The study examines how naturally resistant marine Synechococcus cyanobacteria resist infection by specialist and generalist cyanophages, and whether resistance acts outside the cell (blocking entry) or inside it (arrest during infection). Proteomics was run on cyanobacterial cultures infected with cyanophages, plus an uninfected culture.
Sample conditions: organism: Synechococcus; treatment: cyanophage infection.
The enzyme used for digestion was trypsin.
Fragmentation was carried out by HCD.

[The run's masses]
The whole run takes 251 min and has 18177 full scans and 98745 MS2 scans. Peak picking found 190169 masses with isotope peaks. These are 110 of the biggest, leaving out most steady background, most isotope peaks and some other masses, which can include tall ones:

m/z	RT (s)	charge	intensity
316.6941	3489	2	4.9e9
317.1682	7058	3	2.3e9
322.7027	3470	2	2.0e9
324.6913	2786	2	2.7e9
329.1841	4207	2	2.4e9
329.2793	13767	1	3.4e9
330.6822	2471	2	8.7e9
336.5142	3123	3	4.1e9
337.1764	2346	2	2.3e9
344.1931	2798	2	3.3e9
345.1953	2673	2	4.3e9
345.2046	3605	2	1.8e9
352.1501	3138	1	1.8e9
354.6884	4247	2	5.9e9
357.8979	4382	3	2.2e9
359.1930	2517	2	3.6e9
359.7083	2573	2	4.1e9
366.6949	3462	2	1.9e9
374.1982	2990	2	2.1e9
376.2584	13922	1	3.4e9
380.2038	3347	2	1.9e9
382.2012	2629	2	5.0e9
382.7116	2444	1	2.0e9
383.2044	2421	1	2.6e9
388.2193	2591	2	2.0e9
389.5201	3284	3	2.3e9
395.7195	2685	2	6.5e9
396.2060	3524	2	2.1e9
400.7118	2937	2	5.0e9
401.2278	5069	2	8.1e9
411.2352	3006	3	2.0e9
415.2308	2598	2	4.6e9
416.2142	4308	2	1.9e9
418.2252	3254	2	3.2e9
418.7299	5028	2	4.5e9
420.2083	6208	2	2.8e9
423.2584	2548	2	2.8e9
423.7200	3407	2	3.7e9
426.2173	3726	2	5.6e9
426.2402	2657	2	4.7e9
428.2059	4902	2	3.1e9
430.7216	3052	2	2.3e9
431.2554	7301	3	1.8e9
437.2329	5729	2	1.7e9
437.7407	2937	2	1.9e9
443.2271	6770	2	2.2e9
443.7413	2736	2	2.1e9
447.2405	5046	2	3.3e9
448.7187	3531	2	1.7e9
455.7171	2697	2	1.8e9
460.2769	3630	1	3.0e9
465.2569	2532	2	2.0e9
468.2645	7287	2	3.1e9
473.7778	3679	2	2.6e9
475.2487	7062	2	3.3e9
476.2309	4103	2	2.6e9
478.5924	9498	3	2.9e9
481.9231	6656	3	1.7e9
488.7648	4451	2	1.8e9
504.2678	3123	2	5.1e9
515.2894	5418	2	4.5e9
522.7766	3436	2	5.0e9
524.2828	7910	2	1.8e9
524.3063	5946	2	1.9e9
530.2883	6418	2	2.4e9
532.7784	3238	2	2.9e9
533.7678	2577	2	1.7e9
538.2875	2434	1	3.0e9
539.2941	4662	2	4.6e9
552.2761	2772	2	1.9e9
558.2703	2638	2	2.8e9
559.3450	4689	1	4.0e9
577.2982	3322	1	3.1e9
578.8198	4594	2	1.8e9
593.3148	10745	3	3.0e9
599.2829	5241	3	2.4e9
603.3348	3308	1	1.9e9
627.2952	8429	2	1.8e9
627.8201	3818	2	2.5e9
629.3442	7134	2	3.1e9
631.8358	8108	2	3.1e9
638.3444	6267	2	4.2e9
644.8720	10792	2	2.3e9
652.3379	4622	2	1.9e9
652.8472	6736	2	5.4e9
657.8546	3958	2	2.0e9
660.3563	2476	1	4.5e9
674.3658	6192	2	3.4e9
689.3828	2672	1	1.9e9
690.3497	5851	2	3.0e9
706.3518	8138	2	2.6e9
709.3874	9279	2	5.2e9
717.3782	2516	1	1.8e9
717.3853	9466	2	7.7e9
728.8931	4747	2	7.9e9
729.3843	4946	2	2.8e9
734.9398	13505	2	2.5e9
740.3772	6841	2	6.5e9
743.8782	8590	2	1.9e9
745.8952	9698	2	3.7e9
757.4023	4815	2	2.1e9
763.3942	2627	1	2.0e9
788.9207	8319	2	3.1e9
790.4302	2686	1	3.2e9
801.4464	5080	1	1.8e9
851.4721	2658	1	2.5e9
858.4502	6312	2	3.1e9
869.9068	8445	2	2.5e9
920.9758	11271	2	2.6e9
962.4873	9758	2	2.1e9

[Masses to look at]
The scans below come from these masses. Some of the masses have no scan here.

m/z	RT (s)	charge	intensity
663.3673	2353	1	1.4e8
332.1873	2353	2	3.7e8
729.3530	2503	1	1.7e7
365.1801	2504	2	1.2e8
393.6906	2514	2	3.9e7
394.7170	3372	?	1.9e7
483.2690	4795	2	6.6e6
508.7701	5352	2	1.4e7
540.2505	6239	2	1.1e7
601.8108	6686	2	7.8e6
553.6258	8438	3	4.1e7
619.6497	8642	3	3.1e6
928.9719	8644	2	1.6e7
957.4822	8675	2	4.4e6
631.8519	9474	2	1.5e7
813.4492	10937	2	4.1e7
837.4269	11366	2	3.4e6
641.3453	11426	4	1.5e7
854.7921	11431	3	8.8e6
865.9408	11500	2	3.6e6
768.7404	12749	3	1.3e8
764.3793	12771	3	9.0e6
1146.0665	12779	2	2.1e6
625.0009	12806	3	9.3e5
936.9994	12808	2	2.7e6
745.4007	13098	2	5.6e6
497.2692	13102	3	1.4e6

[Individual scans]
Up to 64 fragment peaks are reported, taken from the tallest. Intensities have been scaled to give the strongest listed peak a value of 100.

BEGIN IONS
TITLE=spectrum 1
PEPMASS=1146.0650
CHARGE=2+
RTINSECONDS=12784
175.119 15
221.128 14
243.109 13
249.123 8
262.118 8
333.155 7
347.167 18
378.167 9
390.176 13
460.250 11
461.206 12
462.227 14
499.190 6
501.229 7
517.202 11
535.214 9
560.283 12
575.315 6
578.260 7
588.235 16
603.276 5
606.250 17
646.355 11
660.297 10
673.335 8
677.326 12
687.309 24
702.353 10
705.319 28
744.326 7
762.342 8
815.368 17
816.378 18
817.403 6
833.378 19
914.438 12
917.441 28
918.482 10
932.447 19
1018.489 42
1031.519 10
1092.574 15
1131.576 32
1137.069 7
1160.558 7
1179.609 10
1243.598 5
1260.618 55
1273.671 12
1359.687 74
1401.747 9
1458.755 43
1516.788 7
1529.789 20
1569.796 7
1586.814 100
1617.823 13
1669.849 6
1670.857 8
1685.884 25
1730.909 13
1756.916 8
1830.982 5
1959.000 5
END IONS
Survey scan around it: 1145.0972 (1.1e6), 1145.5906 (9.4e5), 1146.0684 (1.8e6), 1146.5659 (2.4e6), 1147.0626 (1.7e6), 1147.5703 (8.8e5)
Call: GFGASDAVGAVVELTTNNQLGDR
Estimated confidence: almost certain, 99%
Marked peaks:
mz,ion
1586.814,y15
1359.687,y12
1260.618,y11
1458.755,y13
1018.489,y9
1131.576,y10
917.441,y8
705.319,b8
1685.884,y16
687.309,b8-H2O
1529.789,y14
833.378,b10
932.447,b11
816.378,b10-H2O M+1
347.167,y3
815.368,b10-H2O
606.250,b7
588.235,b7-H2O
175.119,y1
243.109,internal NQ
677.326,a8
914.438,b11-H2O
460.250,y4
517.202,b6-H2O
702.353,y6
1031.519,b12
535.214,b6
1756.916,y17
762.342,b9
262.118,b3
333.155,b4
744.326,b9-H2O
578.260,a7
1137.069,precursor-H2O++
1569.796,y15-NH3
1160.558,b13
1243.598,y11-NH3

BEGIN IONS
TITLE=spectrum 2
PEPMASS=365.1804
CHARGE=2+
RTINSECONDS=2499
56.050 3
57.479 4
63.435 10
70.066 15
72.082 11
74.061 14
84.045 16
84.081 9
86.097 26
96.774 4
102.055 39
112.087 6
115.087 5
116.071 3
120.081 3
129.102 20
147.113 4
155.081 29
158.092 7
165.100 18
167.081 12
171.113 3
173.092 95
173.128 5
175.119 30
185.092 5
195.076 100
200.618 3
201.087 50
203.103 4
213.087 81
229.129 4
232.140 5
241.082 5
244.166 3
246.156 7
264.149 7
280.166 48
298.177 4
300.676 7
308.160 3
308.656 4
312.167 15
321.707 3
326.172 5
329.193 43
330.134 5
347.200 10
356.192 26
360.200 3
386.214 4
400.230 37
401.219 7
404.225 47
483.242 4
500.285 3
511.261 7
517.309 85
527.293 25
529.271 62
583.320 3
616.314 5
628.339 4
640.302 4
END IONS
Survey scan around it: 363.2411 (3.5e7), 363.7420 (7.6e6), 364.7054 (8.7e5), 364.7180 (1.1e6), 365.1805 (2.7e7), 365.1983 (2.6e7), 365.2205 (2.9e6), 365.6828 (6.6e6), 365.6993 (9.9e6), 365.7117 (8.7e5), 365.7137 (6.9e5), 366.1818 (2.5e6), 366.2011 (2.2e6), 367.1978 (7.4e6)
Call: AEEAPGR
Estimated confidence: almost certain, 98%
Marked peaks:
mz,ion
173.092,a2
529.271,y5
201.087,b2
329.193,y3
102.055,imm(E)
400.230,y4
175.119,y1
84.045,imm(E-H2O)
312.167,y3-NH3
70.066,imm(P)
511.261,y5-H2O
158.092,y1-NH3
112.087,imm(R-NH3)
232.140,y2
640.302,y6-H2O
200.618,y4++

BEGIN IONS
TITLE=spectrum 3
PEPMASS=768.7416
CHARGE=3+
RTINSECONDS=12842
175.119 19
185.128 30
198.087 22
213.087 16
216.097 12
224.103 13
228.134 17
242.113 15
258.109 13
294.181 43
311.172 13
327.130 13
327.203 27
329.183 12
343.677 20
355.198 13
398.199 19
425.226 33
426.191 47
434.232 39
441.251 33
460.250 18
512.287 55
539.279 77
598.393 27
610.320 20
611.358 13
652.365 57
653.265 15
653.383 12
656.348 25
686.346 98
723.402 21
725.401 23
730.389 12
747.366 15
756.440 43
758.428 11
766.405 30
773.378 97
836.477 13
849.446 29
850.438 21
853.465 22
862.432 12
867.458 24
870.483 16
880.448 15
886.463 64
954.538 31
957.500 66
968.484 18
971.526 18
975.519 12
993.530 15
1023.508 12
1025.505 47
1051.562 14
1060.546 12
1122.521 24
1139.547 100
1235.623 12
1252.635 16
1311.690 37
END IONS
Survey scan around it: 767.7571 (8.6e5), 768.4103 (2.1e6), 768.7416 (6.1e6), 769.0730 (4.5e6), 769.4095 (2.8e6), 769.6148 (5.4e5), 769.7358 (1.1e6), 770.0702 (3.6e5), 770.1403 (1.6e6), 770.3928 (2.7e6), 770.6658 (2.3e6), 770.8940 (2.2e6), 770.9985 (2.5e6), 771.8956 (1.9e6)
Call: TSSLASSFVLPSGIALSPEGLDR
Estimated confidence: highly likely, 90%
Marked peaks:
mz,ion
686.346,y6
773.378,y7
957.500,y9
886.463,y8
1311.690,y13
656.348,y13++
343.677,y6++
175.119,y1
460.250,y4
880.448,b9
242.113,internal PSG
993.530,b10
224.103,internal PSG-H2O
355.198,internal LPSG
258.109,b3-H2O
975.519,b10-H2O
862.432,b9-H2O
329.183,internal SGIA
Probable second peptide in the scan: ALPDGGVIINTLNGDQNVAFFK (3+), giving b2 185.128, y2 294.181, y3 441.251, y4 512.287, b7 610.320, y5 611.358, b8 723.402, y6 725.401, y8 968.484, y9 1025.505, y10 1139.547, y11 1252.635

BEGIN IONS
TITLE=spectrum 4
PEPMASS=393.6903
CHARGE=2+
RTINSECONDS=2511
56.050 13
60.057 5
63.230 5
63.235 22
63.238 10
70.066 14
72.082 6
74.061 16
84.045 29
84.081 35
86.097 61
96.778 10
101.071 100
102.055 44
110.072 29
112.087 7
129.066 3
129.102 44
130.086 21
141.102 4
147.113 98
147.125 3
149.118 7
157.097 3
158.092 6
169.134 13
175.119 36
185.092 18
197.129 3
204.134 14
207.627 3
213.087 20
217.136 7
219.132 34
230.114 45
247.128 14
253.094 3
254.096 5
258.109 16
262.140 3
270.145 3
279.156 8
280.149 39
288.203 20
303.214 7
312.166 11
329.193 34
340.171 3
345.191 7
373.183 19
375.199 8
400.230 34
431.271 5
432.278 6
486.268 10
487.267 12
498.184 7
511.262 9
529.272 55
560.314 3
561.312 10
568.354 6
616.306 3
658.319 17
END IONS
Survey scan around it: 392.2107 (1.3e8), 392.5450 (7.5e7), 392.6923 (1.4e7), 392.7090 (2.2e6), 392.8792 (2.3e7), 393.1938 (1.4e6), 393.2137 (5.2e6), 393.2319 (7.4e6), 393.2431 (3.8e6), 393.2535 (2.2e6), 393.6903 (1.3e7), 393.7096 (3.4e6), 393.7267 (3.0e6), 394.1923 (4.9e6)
Against scan 2, this peptide measures about 57.02 Da heavier. The peaks in common include that scan's y1, y3, y4 and y5. Moved by the same mass: that scan's b2 to 258.109.
Call: (cam)-AEEAPGR
Estimated confidence: highly likely, 85%
Marked peaks:
mz,ion
101.071,a1
529.272,y5
230.114,a2
102.055,imm(E)
175.119,y1
400.230,y4
329.193,y3
84.045,imm(E-H2O)
658.319,y6
258.109,b2
70.066,imm(P)
312.166,y3-NH3
511.262,y5-H2O
112.087,imm(R-NH3)
158.092,y1-NH3
129.066,b1

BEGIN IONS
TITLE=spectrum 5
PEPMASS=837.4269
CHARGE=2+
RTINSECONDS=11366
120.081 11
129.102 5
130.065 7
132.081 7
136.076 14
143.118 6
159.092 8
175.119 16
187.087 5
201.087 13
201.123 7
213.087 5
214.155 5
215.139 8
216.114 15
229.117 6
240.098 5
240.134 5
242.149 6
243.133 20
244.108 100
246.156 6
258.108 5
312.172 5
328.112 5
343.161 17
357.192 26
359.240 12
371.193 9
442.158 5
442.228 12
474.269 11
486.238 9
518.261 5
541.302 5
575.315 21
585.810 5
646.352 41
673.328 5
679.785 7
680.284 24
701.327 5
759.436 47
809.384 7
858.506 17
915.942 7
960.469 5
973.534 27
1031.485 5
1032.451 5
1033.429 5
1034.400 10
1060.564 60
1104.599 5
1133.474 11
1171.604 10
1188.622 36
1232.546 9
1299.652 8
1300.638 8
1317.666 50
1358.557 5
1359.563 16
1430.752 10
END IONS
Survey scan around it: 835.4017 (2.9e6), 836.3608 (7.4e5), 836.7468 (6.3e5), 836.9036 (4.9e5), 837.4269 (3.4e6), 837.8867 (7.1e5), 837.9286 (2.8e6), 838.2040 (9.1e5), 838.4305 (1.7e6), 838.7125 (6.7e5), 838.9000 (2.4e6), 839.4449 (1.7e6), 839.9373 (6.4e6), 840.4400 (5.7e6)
Call: GWIEQSDVLATDLAR
Estimated confidence: almost certain, 99%
Marked peaks:
mz,ion
244.108,b2
1060.564,y10
1317.666,y12
759.436,y7
646.352,y6
1188.622,y11
973.534,y9
357.192,b3
575.315,y5
243.133,internal IE
858.506,y8
175.119,y1
216.114,a2
359.240,y3
474.269,y4
1430.752,y13
1171.604,y11-NH3
486.238,b4
371.193,internal IEQ
1299.652,y12-H2O
1300.638,y12-NH3
215.139,internal IE-CO
159.092,imm(W)
201.123,internal DL-CO
246.156,y2
229.117,internal DL
673.328,a6
258.108,internal EQ
701.327,b6
240.098,internal EQ-H2O
585.810,y11-H2O++

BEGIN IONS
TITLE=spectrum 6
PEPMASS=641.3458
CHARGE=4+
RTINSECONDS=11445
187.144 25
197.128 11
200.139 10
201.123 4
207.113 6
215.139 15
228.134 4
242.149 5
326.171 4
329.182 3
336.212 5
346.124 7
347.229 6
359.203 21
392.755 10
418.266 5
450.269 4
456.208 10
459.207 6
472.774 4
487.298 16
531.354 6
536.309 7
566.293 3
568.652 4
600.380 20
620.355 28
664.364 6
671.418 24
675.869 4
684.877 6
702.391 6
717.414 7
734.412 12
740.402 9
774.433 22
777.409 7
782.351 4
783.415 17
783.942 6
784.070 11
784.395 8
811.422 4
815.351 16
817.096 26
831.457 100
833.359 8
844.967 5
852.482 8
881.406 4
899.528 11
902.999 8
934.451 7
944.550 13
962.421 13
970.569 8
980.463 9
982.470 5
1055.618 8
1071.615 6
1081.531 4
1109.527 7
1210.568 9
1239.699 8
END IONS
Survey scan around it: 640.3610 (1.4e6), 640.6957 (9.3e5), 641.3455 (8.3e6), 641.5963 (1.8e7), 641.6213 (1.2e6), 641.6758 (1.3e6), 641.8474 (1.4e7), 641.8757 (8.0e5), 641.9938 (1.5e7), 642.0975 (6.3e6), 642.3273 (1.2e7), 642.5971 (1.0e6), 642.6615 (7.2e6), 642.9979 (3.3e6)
Call: ITEDLWTHVVEPATADLALKPSR
Estimated confidence: almost certain, 99%
Marked peaks:
mz,ion
620.355,y12++
817.096,y22+++
187.144,a2
671.418,y6
359.203,y3
600.380,y5
783.415,y21+++
487.298,y4
215.139,b2
734.412,y14++
197.128,b2-H2O
899.528,y8
392.755,y7++
456.208,internal PATAD
740.402,y20+++
852.482,y16++
902.999,y17++
1239.699,y12
970.569,y9
536.309,y10++
346.124,internal TED
664.364,y18+++
684.877,y13++
1071.615,y10
459.207,b4
783.942,y15++
336.212,y6++
450.269,y8++
675.869,y13-H2O++
326.171,b3-H2O
568.652,y16+++
Probable second peptide in the scan: AAVSADSSGSFIGGGELASLK (3+), giving b3 242.149, b4 329.182, y3 347.229, y4 418.266, y7 717.414, y8 774.433, y9 831.457, b10 833.359

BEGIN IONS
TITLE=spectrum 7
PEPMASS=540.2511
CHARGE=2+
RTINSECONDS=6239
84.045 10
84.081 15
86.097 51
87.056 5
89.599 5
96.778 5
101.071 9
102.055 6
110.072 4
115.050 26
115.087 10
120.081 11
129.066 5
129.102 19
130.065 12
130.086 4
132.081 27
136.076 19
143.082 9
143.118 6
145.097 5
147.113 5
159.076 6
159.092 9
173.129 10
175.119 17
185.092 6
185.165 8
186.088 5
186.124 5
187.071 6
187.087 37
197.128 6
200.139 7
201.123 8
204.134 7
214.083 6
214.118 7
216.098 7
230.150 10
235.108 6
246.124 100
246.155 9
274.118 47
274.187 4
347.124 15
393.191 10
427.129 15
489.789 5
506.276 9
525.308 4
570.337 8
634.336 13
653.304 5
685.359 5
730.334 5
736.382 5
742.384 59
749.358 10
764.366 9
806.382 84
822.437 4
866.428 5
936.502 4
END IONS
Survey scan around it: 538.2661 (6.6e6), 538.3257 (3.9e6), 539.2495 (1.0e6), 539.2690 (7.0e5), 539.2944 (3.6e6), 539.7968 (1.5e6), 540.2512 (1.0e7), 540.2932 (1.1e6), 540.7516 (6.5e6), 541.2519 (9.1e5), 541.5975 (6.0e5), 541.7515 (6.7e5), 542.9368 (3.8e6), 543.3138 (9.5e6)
Call: SWGDQLM(ox)AR
Estimated confidence: almost certain, 99%
Marked peaks:
mz,ion
246.124,a2
806.382,y7
742.384,y7-CH4SO
86.097,imm(L/I)
274.118,b2
175.119,y1
634.336,y5
749.358,y6
84.045,imm(Q-NH3)
393.191,y3
246.155,y2
159.092,imm(W)
506.276,y4
101.071,imm(Q)
570.337,y5-CH4SO
685.359,y6-CH4SO

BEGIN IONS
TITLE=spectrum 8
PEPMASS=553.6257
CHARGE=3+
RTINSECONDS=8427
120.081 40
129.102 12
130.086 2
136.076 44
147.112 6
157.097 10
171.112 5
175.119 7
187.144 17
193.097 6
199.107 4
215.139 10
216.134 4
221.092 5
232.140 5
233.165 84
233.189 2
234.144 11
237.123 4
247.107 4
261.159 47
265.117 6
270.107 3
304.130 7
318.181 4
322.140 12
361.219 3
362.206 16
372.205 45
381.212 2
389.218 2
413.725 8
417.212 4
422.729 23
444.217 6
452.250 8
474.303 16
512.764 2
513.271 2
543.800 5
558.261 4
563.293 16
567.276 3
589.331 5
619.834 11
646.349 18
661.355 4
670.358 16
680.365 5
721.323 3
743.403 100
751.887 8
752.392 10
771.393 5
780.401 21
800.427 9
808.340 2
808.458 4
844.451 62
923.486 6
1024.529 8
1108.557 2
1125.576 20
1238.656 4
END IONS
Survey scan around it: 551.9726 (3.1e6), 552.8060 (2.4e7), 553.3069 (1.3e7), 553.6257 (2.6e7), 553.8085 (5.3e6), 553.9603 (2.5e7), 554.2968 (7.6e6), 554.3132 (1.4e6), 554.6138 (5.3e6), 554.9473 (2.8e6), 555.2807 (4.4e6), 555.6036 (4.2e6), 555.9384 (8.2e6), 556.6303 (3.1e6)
Call: VGYTITTDKLDAFSK
Estimated confidence: almost certain, 99%
Marked peaks:
mz,ion
136.076,imm(Y)
120.081,imm(F)
780.401,y14++
1125.576,y10
670.358,y12++
563.293,y10++
129.102,a2
322.140,internal GYT
619.834,y11++
234.144,y2
157.097,b2
752.392,y13++ M+1
452.250,y4
751.887,y13++
1024.529,y9
304.130,internal GYT-H2O
147.112,y1
923.486,y8
771.393,y14-H2O++
680.365,y6
808.458,y7
661.355,y12-H2O++
216.134,y2-H2O
1238.656,y11
567.276,y5
513.271,y9++ M+1
381.212,y3
130.086,y1-NH3
1108.557,y10-NH3
512.764,y9++

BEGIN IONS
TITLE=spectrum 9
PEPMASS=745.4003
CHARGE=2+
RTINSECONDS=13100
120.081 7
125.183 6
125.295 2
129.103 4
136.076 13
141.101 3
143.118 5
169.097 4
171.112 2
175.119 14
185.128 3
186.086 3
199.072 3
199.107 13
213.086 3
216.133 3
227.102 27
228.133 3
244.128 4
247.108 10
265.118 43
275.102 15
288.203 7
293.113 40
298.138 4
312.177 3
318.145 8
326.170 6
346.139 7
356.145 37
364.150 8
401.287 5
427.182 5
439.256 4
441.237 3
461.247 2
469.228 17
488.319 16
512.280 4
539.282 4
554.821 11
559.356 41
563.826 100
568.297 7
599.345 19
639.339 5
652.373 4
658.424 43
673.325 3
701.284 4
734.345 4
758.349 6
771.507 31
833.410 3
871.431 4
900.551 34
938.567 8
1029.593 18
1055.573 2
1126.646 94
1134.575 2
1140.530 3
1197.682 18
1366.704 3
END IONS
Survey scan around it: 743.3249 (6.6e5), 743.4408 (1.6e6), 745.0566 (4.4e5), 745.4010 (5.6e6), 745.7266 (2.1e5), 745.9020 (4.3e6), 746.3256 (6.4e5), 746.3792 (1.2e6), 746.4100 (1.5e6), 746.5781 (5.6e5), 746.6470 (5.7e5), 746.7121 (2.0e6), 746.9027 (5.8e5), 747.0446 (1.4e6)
Call: EYAPEELVASIIR
Estimated confidence: almost certain, 99%
Marked peaks:
mz,ion
563.826,y10++
1126.646,y10
265.118,a2
658.424,y6
559.356,y5
293.113,b2
356.145,internal PEE
900.551,y8
771.507,y7
227.102,internal PE
599.345,y11++
1029.593,y9
1197.682,y11
469.228,internal PEEL
488.319,y4
275.102,b2-H2O
175.119,y1
136.076,imm(Y)
199.107,internal PE-CO
554.821,y10-H2O++
364.150,b3
346.139,b3-H2O
568.297,internal PEELV
288.203,y2
639.339,internal PEELVA
143.118,internal VA-CO
427.182,internal APEE
401.287,y3
169.097,internal AP
298.138,internal APE
141.101,internal AP-CO
171.112,internal VA

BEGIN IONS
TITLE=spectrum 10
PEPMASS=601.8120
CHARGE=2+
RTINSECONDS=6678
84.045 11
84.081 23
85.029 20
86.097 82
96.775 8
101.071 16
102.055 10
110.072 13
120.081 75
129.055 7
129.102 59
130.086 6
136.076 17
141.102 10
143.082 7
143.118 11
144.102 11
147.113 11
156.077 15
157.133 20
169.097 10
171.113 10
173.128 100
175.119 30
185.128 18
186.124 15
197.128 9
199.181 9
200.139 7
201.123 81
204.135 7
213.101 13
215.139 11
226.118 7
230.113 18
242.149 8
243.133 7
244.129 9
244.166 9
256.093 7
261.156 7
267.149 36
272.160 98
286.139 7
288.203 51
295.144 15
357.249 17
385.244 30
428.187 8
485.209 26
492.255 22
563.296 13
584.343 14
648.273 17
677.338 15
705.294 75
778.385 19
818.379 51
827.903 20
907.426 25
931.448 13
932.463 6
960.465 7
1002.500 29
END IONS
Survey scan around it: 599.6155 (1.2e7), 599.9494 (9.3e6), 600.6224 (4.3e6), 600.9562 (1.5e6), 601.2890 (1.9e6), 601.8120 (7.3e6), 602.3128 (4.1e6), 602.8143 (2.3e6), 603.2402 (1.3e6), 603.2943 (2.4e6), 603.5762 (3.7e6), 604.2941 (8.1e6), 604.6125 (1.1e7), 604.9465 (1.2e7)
Call: TVAIIGYGSQGH
Estimated confidence: almost certain, 99%
Marked peaks:
mz,ion
173.128,a2
272.160,b3
86.097,imm(L/I)
201.123,b2
705.294,y7
818.379,y8
385.244,b4
1002.500,y10
485.209,y5
157.133,internal AI-CO
185.128,internal AI
136.076,imm(Y)
648.273,y6
357.249,a4
101.071,imm(Q)
156.077,y1
213.101,y2
110.072,imm(H)
84.045,imm(Q-NH3)
143.118,internal VA-CO
171.113,internal VA
244.166,a3
428.187,y4

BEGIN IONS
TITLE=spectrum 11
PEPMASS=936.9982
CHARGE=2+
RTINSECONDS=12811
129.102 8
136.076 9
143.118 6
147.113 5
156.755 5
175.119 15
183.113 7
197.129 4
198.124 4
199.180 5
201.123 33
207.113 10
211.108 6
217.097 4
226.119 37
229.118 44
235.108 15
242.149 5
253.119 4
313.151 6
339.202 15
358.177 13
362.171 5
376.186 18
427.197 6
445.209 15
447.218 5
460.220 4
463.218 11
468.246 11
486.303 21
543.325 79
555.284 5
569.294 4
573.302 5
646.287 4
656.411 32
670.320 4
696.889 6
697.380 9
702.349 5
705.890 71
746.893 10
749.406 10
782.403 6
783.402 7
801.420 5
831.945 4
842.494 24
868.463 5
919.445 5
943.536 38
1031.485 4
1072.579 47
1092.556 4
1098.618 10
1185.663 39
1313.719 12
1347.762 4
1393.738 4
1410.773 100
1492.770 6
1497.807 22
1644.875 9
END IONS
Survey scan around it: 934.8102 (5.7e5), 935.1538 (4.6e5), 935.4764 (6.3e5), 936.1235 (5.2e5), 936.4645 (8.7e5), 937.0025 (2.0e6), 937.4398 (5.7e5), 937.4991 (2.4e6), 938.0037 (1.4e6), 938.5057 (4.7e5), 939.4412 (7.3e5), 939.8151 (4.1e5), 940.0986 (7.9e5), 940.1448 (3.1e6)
Call: EVFSPQLETWLGPTLR
Estimated confidence: almost certain, 99%
Marked peaks:
mz,ion
1410.773,y12
543.325,y5
705.890,y12++
1072.579,y9
229.118,b2
1185.663,y10
943.536,y8
226.119,internal PQ
201.123,a2
656.411,y6
842.494,y7
1497.807,y13
486.303,y4
376.186,b3
235.108,internal FS
175.119,y1
339.202,internal PQL
445.209,b4-H2O
358.177,b3-H2O
1313.719,y11
468.246,internal PQLE
463.218,b4
749.406,y13++
207.113,internal FS-CO
1644.875,y14
697.380,y12-NH3++
783.402,b7-H2O
211.108,b2-H2O
313.151,internal SPQ
696.889,y12-H2O++
801.420,b7
242.149,internal QL
670.320,b6-H2O
569.294,internal PQLET
198.124,internal PQ-CO
1393.738,y12-NH3
217.097,internal FS-H2O
460.220,internal FSPQ

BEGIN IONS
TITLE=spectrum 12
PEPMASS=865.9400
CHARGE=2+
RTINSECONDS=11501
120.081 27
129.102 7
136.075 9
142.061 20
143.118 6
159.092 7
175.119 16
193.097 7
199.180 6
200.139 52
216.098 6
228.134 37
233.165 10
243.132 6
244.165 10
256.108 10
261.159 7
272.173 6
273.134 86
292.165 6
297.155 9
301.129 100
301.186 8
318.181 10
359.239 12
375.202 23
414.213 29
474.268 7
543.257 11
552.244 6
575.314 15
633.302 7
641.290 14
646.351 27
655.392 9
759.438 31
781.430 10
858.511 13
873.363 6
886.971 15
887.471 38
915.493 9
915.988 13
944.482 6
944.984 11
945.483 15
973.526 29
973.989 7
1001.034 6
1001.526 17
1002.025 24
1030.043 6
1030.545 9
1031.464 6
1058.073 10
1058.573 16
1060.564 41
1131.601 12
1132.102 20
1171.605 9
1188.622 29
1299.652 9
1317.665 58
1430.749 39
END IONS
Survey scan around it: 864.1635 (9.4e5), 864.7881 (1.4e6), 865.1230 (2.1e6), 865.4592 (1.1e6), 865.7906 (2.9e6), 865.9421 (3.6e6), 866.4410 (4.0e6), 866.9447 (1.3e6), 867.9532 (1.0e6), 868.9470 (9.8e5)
Compared with scan 5, the neutral mass is about 57.03 Da heavier. Shared peaks include that scan's y6, y7, y8, y9, y10, y11, y12 and y13. Shifted by that mass: that scan's b2 to 301.129, b3 to 414.213, b4 to 543.257.
Call: (cam)-GWIEQSDVLATDLAR
Estimated confidence: more likely than not, 70%
Marked peaks:
mz,ion
301.129,b2
273.134,a2
1317.665,y12
1060.564,y10
1430.749,y13
759.438,y7
414.213,b3
1188.622,y11
973.526,y9
646.351,y6
175.119,y1
575.314,y5
858.511,y8
359.239,y3
543.257,b4
1171.605,y11-NH3
1299.652,y12-H2O
474.268,y4
159.092,imm(W)
216.098,internal QS
243.132,internal IE

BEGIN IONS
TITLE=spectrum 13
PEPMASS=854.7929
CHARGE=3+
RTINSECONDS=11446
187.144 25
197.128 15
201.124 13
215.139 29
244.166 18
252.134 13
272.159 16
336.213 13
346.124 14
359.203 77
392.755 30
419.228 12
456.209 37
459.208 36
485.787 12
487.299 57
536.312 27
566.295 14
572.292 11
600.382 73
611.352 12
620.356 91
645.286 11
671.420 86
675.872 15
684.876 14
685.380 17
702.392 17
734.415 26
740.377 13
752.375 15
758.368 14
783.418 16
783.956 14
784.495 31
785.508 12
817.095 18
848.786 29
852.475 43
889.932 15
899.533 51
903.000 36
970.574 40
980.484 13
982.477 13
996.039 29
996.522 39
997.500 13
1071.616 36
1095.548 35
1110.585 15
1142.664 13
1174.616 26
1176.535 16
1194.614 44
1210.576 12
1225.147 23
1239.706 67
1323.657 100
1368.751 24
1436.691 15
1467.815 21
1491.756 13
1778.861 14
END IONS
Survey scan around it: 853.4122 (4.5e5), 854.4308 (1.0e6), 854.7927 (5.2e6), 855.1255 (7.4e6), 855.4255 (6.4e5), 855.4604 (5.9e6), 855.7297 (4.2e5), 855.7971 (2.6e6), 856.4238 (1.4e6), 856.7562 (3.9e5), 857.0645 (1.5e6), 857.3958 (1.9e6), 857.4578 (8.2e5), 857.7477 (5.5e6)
Same neutral mass as scan 6, in a different charge state and at about the same time. Recurring here: that scan's y12, y12++, y13++, y14++, y16++, y17++, y21+++ and y22+++.
Call: ITEDLWTHVVEPATADLALKPSR
Estimated confidence: almost certain, 99%
Marked peaks:
mz,ion
1323.657,b11
620.356,y12++
671.420,y6
359.203,y3
600.382,y5
1239.706,y12
487.299,y4
899.533,y8
1194.614,b10
852.475,y16++
970.574,y9
456.209,internal PATAD
1071.616,y10
459.208,b4
903.000,y17++
1095.548,b9
392.755,y7++
848.786,precursor-H2O+++
215.139,b2
996.039,y18++
536.312,y10++
734.415,y14++
1174.616,y21++
187.144,a2
1368.751,y13
1225.147,y22++
1467.815,y14
817.095,y22+++
685.380,y13++ M+1
783.418,y21+++
197.128,b2-H2O
889.932,b16++
675.872,y13-H2O++
684.876,y13++
1778.861,b16
758.368,b6
346.124,internal TED
1491.756,b13
336.213,y6++
485.787,y9++
611.352,y12-H2O++
572.292,b5

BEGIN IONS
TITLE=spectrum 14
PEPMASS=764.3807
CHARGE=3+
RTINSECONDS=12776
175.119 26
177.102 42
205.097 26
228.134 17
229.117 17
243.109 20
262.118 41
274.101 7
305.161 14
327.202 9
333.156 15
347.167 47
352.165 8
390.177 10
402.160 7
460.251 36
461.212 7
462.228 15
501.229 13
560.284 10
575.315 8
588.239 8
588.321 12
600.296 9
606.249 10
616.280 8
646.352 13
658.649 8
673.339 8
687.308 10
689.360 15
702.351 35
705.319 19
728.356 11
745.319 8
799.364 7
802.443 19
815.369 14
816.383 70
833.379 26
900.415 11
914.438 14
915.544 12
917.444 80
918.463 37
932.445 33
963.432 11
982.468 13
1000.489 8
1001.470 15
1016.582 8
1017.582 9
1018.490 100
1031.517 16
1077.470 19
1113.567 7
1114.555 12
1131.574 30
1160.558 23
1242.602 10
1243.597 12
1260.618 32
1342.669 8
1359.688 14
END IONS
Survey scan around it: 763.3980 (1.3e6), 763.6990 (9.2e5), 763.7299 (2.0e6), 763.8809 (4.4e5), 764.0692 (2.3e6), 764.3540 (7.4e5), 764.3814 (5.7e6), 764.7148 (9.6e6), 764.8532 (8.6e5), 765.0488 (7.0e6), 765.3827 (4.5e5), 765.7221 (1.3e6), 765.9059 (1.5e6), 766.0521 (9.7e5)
Same neutral mass as scan 1, at another charge and at about the same time. Recurring here: that scan's y3, y4, y6, y8, y9, y10, y11 and y12.
Call: GFGASDAVGAVVELTTNNQLGDR
Estimated confidence: almost certain, 99%
Marked peaks:
mz,ion
1018.490,y9
917.444,y8
347.167,y3
177.102,a2
262.118,b3
460.251,y4
702.351,y6
932.445,b11
1260.618,y11
1131.574,y10
205.097,b2
833.379,b10
175.119,y1
1160.558,b13
243.109,internal NQ
705.319,b8
229.117,internal VE
228.134,internal AVG
1031.517,b12
333.156,b4
1001.470,y9-NH3
815.369,b10-H2O
914.438,b11-H2O
305.161,a4
1359.688,y12
1243.597,y11-NH3
1114.555,y10-NH3
900.415,y8-NH3
606.249,b7
687.308,b8-H2O
1242.602,y11-H2O
327.202,internal VGAV
1000.489,y9-H2O
1342.669,y12-NH3
588.239,b7-H2O
1113.567,y10-H2O
799.364,y7-NH3
274.101,internal ASD

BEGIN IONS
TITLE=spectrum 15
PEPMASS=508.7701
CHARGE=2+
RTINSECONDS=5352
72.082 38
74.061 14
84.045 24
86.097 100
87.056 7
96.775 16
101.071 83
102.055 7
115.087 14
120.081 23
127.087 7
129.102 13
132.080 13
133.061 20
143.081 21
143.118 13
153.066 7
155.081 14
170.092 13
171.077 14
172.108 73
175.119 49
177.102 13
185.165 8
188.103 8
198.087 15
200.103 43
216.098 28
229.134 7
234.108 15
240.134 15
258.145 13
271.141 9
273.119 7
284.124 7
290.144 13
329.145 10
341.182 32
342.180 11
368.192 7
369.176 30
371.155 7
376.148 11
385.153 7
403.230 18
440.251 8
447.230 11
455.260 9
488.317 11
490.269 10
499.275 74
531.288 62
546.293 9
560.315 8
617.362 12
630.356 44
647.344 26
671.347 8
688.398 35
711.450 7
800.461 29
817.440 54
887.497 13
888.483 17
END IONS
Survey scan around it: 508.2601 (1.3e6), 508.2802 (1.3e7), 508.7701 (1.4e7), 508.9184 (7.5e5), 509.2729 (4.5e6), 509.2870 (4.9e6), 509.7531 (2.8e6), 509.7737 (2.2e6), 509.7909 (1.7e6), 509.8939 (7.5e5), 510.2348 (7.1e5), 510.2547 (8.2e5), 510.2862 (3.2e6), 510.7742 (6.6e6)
Call: (cam)-AAEAELLSR
Estimated confidence: more likely than not, 80%
Marked peaks:
mz,ion
86.097,imm(L/I)
101.071,a1
172.108,a2
817.440,y7
175.119,y1
200.103,b2
688.398,y6
84.045,imm(E-H2O)
888.483,y8
617.362,y5
488.317,y4
329.145,b3
102.055,imm(E)

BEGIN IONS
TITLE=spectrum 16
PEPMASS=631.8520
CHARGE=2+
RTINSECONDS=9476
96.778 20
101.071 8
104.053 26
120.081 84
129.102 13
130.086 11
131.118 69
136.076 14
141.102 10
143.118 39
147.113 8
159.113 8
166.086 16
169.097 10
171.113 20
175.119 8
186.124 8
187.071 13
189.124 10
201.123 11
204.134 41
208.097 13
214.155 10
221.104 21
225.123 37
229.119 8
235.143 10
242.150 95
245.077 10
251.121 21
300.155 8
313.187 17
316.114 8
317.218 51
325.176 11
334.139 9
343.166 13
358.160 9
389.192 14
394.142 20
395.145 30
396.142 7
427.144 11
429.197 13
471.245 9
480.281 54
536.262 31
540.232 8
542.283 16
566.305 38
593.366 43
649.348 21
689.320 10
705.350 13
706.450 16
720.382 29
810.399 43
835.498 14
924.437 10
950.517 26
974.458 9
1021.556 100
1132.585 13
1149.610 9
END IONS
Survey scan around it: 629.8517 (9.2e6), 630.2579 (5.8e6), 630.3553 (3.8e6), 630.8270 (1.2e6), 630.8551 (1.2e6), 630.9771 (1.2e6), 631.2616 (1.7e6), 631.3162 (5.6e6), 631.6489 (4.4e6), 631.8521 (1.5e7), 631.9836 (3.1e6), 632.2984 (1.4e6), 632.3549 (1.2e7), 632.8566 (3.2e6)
Call: no reliable match

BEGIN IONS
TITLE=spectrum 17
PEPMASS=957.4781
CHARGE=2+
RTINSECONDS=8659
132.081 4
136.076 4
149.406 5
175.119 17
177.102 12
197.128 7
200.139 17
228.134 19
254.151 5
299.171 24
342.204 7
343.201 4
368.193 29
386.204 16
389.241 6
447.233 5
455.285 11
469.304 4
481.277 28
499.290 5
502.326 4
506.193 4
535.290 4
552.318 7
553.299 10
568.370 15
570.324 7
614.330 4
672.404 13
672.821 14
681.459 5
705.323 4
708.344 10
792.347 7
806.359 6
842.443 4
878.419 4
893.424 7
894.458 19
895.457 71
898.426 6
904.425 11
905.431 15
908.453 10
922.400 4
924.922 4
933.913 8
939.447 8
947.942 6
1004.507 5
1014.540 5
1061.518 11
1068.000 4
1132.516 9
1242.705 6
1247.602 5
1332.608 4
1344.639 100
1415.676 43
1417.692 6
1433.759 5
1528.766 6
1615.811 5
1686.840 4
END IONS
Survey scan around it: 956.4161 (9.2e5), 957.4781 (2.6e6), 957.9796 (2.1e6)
Call: (cam)-GLASIAPGEGVLSEEGSQR
Estimated confidence: about even, 55%
Marked peaks:
mz,ion
1344.639,y13
1415.676,y14
368.193,b4-H2O
481.277,b5-H2O
299.171,b3
228.134,b2
200.139,a2
175.119,y1
386.204,b4
905.431,y8
672.821,y13++
1061.518,y10
708.344,y14++
553.299,internal PGEGVL
792.347,y7
552.318,b6-H2O
570.324,b6
1528.766,y15
1247.602,y12
447.233,y4
499.290,b5
1004.507,y9
1615.811,y16
343.201,internal ASIA
705.323,y6
1686.840,y17

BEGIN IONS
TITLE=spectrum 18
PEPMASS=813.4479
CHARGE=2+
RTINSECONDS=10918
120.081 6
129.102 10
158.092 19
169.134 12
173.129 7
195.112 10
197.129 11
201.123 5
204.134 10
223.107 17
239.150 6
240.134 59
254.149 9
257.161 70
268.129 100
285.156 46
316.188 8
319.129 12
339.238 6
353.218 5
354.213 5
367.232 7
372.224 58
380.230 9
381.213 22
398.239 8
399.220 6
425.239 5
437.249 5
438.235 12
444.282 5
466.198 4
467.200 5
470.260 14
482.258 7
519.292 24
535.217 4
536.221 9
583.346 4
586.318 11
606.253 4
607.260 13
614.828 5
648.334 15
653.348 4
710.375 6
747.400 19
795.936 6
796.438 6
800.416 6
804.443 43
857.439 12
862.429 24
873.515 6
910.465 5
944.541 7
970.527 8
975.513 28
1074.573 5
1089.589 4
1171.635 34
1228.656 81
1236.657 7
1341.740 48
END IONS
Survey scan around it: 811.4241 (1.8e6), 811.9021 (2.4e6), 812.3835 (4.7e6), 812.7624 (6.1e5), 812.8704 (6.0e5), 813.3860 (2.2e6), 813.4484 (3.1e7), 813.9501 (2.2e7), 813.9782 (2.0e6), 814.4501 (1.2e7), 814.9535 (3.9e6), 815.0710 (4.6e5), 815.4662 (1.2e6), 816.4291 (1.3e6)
Call: unassigned

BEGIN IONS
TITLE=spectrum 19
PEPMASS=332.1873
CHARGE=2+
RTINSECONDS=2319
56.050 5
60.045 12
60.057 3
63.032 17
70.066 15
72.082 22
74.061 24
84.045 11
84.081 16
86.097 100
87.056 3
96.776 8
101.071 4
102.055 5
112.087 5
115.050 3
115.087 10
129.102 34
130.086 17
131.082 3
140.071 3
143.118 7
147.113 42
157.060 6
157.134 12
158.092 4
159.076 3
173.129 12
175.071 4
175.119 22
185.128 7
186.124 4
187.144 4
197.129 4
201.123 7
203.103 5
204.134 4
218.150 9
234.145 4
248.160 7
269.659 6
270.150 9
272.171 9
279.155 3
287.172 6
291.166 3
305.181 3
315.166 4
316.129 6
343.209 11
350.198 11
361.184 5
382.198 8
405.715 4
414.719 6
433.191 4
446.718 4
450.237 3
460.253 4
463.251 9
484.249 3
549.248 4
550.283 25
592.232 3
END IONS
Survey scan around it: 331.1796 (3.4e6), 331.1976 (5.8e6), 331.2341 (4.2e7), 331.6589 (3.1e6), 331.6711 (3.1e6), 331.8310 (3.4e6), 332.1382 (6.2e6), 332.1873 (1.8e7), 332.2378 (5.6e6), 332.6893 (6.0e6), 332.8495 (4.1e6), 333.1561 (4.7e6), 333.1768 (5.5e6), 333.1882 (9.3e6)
Call: LSGTGTK
Estimated confidence: highly likely, 95%
Marked peaks:
mz,ion
86.097,imm(L/I)
147.113,y1
129.102,y1-H2O
550.283,y6
74.061,imm(T)
130.086,y1-NH3
84.081,imm(K-NH3)
60.045,imm(S)
173.129,a2
463.251,y5
201.123,b2
248.160,y2
287.172,y3-H2O
305.181,y3

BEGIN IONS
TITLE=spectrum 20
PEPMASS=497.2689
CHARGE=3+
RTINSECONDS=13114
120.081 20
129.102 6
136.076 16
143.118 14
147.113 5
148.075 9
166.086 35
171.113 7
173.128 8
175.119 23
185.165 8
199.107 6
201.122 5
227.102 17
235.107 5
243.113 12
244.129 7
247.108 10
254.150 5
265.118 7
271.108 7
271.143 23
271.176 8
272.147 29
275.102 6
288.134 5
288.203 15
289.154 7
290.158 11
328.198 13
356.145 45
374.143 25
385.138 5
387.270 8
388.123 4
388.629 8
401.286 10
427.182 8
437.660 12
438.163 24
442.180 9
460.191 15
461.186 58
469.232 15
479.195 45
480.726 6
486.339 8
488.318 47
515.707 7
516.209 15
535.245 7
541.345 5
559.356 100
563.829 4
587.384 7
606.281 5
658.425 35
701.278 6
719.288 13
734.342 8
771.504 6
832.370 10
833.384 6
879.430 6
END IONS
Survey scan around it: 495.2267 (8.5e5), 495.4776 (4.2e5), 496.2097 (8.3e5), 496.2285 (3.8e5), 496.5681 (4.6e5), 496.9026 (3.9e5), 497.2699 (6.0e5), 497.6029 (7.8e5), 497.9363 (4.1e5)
The same neutral mass as scan 9, at another charge and at about the same time. Recurring here: that scan's y1, y2, y3, y4, y5, y6, y7 and y10++.
Call: EYAPEELVASIIR
Estimated confidence: almost certain, 99%
Marked peaks:
mz,ion
559.356,y5
488.318,y4
356.145,internal PEE
658.425,y6
175.119,y1
136.076,imm(Y)
288.203,y2
469.232,internal PEEL
719.288,b6
832.370,b7
401.286,y3
271.176,y2-NH3
427.182,internal APEE
265.118,a2
701.278,b6-H2O
275.102,b2-H2O
771.504,y7
541.345,y5-H2O
563.829,y10++

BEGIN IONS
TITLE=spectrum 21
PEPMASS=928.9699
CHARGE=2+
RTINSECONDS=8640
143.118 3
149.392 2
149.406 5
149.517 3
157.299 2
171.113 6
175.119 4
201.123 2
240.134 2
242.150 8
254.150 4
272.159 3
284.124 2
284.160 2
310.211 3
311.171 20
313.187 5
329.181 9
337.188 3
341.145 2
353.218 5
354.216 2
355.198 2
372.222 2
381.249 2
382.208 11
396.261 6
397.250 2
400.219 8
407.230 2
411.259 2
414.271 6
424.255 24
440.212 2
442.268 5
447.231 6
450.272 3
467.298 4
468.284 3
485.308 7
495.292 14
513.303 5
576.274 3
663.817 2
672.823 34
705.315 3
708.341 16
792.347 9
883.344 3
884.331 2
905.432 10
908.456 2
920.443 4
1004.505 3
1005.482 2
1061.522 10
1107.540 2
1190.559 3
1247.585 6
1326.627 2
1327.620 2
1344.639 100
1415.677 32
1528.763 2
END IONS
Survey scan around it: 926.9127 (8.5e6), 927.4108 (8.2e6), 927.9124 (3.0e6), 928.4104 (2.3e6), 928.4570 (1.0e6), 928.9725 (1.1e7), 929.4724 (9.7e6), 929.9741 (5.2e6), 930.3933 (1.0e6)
Call: GLASIAPGEGVLSEEGSQR
Estimated confidence: almost certain, 99%
Marked peaks:
mz,ion
1344.639,y13
672.823,y13++
1415.677,y14
424.255,b5-H2O
311.171,b4-H2O
708.341,y14++
495.292,b6-H2O
1061.522,y10
905.432,y8
329.181,b4
792.347,y7
242.150,b3
485.308,a6
414.271,a5
1247.585,y12
171.113,b2
447.231,y4
442.268,b5
513.303,b6
175.119,y1
254.150,internal LAS-H2O
143.118,a2
576.274,y5
1190.559,y11
1004.505,y9
272.159,internal LAS
705.315,y6
1528.763,y15
1327.620,y13-NH3
663.817,y13-H2O++
201.123,internal SI
440.212,internal PGEGV
341.145,internal PGEG
284.124,internal PGE
1326.627,y13-H2O

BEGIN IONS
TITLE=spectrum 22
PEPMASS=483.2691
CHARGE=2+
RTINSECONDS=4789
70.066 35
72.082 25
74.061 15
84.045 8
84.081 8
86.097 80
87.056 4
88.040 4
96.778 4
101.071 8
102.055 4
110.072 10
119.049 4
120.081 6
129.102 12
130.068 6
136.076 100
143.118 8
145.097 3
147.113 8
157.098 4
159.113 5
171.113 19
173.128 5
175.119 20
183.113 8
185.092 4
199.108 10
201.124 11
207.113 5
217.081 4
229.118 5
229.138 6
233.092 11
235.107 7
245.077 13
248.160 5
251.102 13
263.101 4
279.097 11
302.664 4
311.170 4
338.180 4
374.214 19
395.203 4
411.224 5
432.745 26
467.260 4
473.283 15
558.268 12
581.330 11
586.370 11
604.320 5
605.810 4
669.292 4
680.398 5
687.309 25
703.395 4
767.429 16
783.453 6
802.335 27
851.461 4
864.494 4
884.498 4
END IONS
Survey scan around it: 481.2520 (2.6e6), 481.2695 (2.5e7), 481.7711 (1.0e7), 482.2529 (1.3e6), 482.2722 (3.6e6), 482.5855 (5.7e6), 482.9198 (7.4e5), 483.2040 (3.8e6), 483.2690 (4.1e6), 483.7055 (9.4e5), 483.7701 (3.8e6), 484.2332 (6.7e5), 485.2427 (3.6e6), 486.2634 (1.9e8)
Call: TPSVVAYTK
Estimated confidence: highly likely, 95%
Marked peaks:
mz,ion
136.076,imm(Y)
70.066,imm(P)
432.745,y8++
72.082,imm(V)
171.113,a2
767.429,y7
74.061,a1
129.102,y1-H2O
581.330,y5
199.108,b2
84.081,imm(K-NH3)
147.113,y1
680.398,y6
248.160,y2
411.224,y3

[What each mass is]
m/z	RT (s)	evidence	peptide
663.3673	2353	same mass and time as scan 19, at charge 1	LSGTGTK
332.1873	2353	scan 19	LSGTGTK
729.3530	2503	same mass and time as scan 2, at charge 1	AEEAPGR
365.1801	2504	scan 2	AEEAPGR
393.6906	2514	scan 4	(cam)-AEEAPGR
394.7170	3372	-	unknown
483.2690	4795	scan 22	TPSVVAYTK
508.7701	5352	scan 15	(cam)-AAEAELLSR (uncertain)
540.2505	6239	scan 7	SWGDQLM(ox)AR
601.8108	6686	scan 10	TVAIIGYGSQGH
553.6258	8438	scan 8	VGYTITTDKLDAFSK
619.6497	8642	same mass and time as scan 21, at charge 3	GLASIAPGEGVLSEEGSQR
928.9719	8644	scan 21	GLASIAPGEGVLSEEGSQR
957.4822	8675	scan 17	(cam)-GLASIAPGEGVLSEEGSQR (uncertain)
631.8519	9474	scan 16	unknown
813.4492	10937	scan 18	unknown
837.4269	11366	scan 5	GWIEQSDVLATDLAR
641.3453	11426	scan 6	ITEDLWTHVVEPATADLALKPSR
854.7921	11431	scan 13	ITEDLWTHVVEPATADLALKPSR
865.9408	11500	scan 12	(cam)-GWIEQSDVLATDLAR (uncertain)
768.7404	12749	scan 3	TSSLASSFVLPSGIALSPEGLDR
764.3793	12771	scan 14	GFGASDAVGAVVELTTNNQLGDR
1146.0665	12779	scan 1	GFGASDAVGAVVELTTNNQLGDR
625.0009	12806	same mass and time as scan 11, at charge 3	EVFSPQLETWLGPTLR
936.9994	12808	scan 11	EVFSPQLETWLGPTLR
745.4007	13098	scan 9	EYAPEELVASIIR
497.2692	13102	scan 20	EYAPEELVASIIR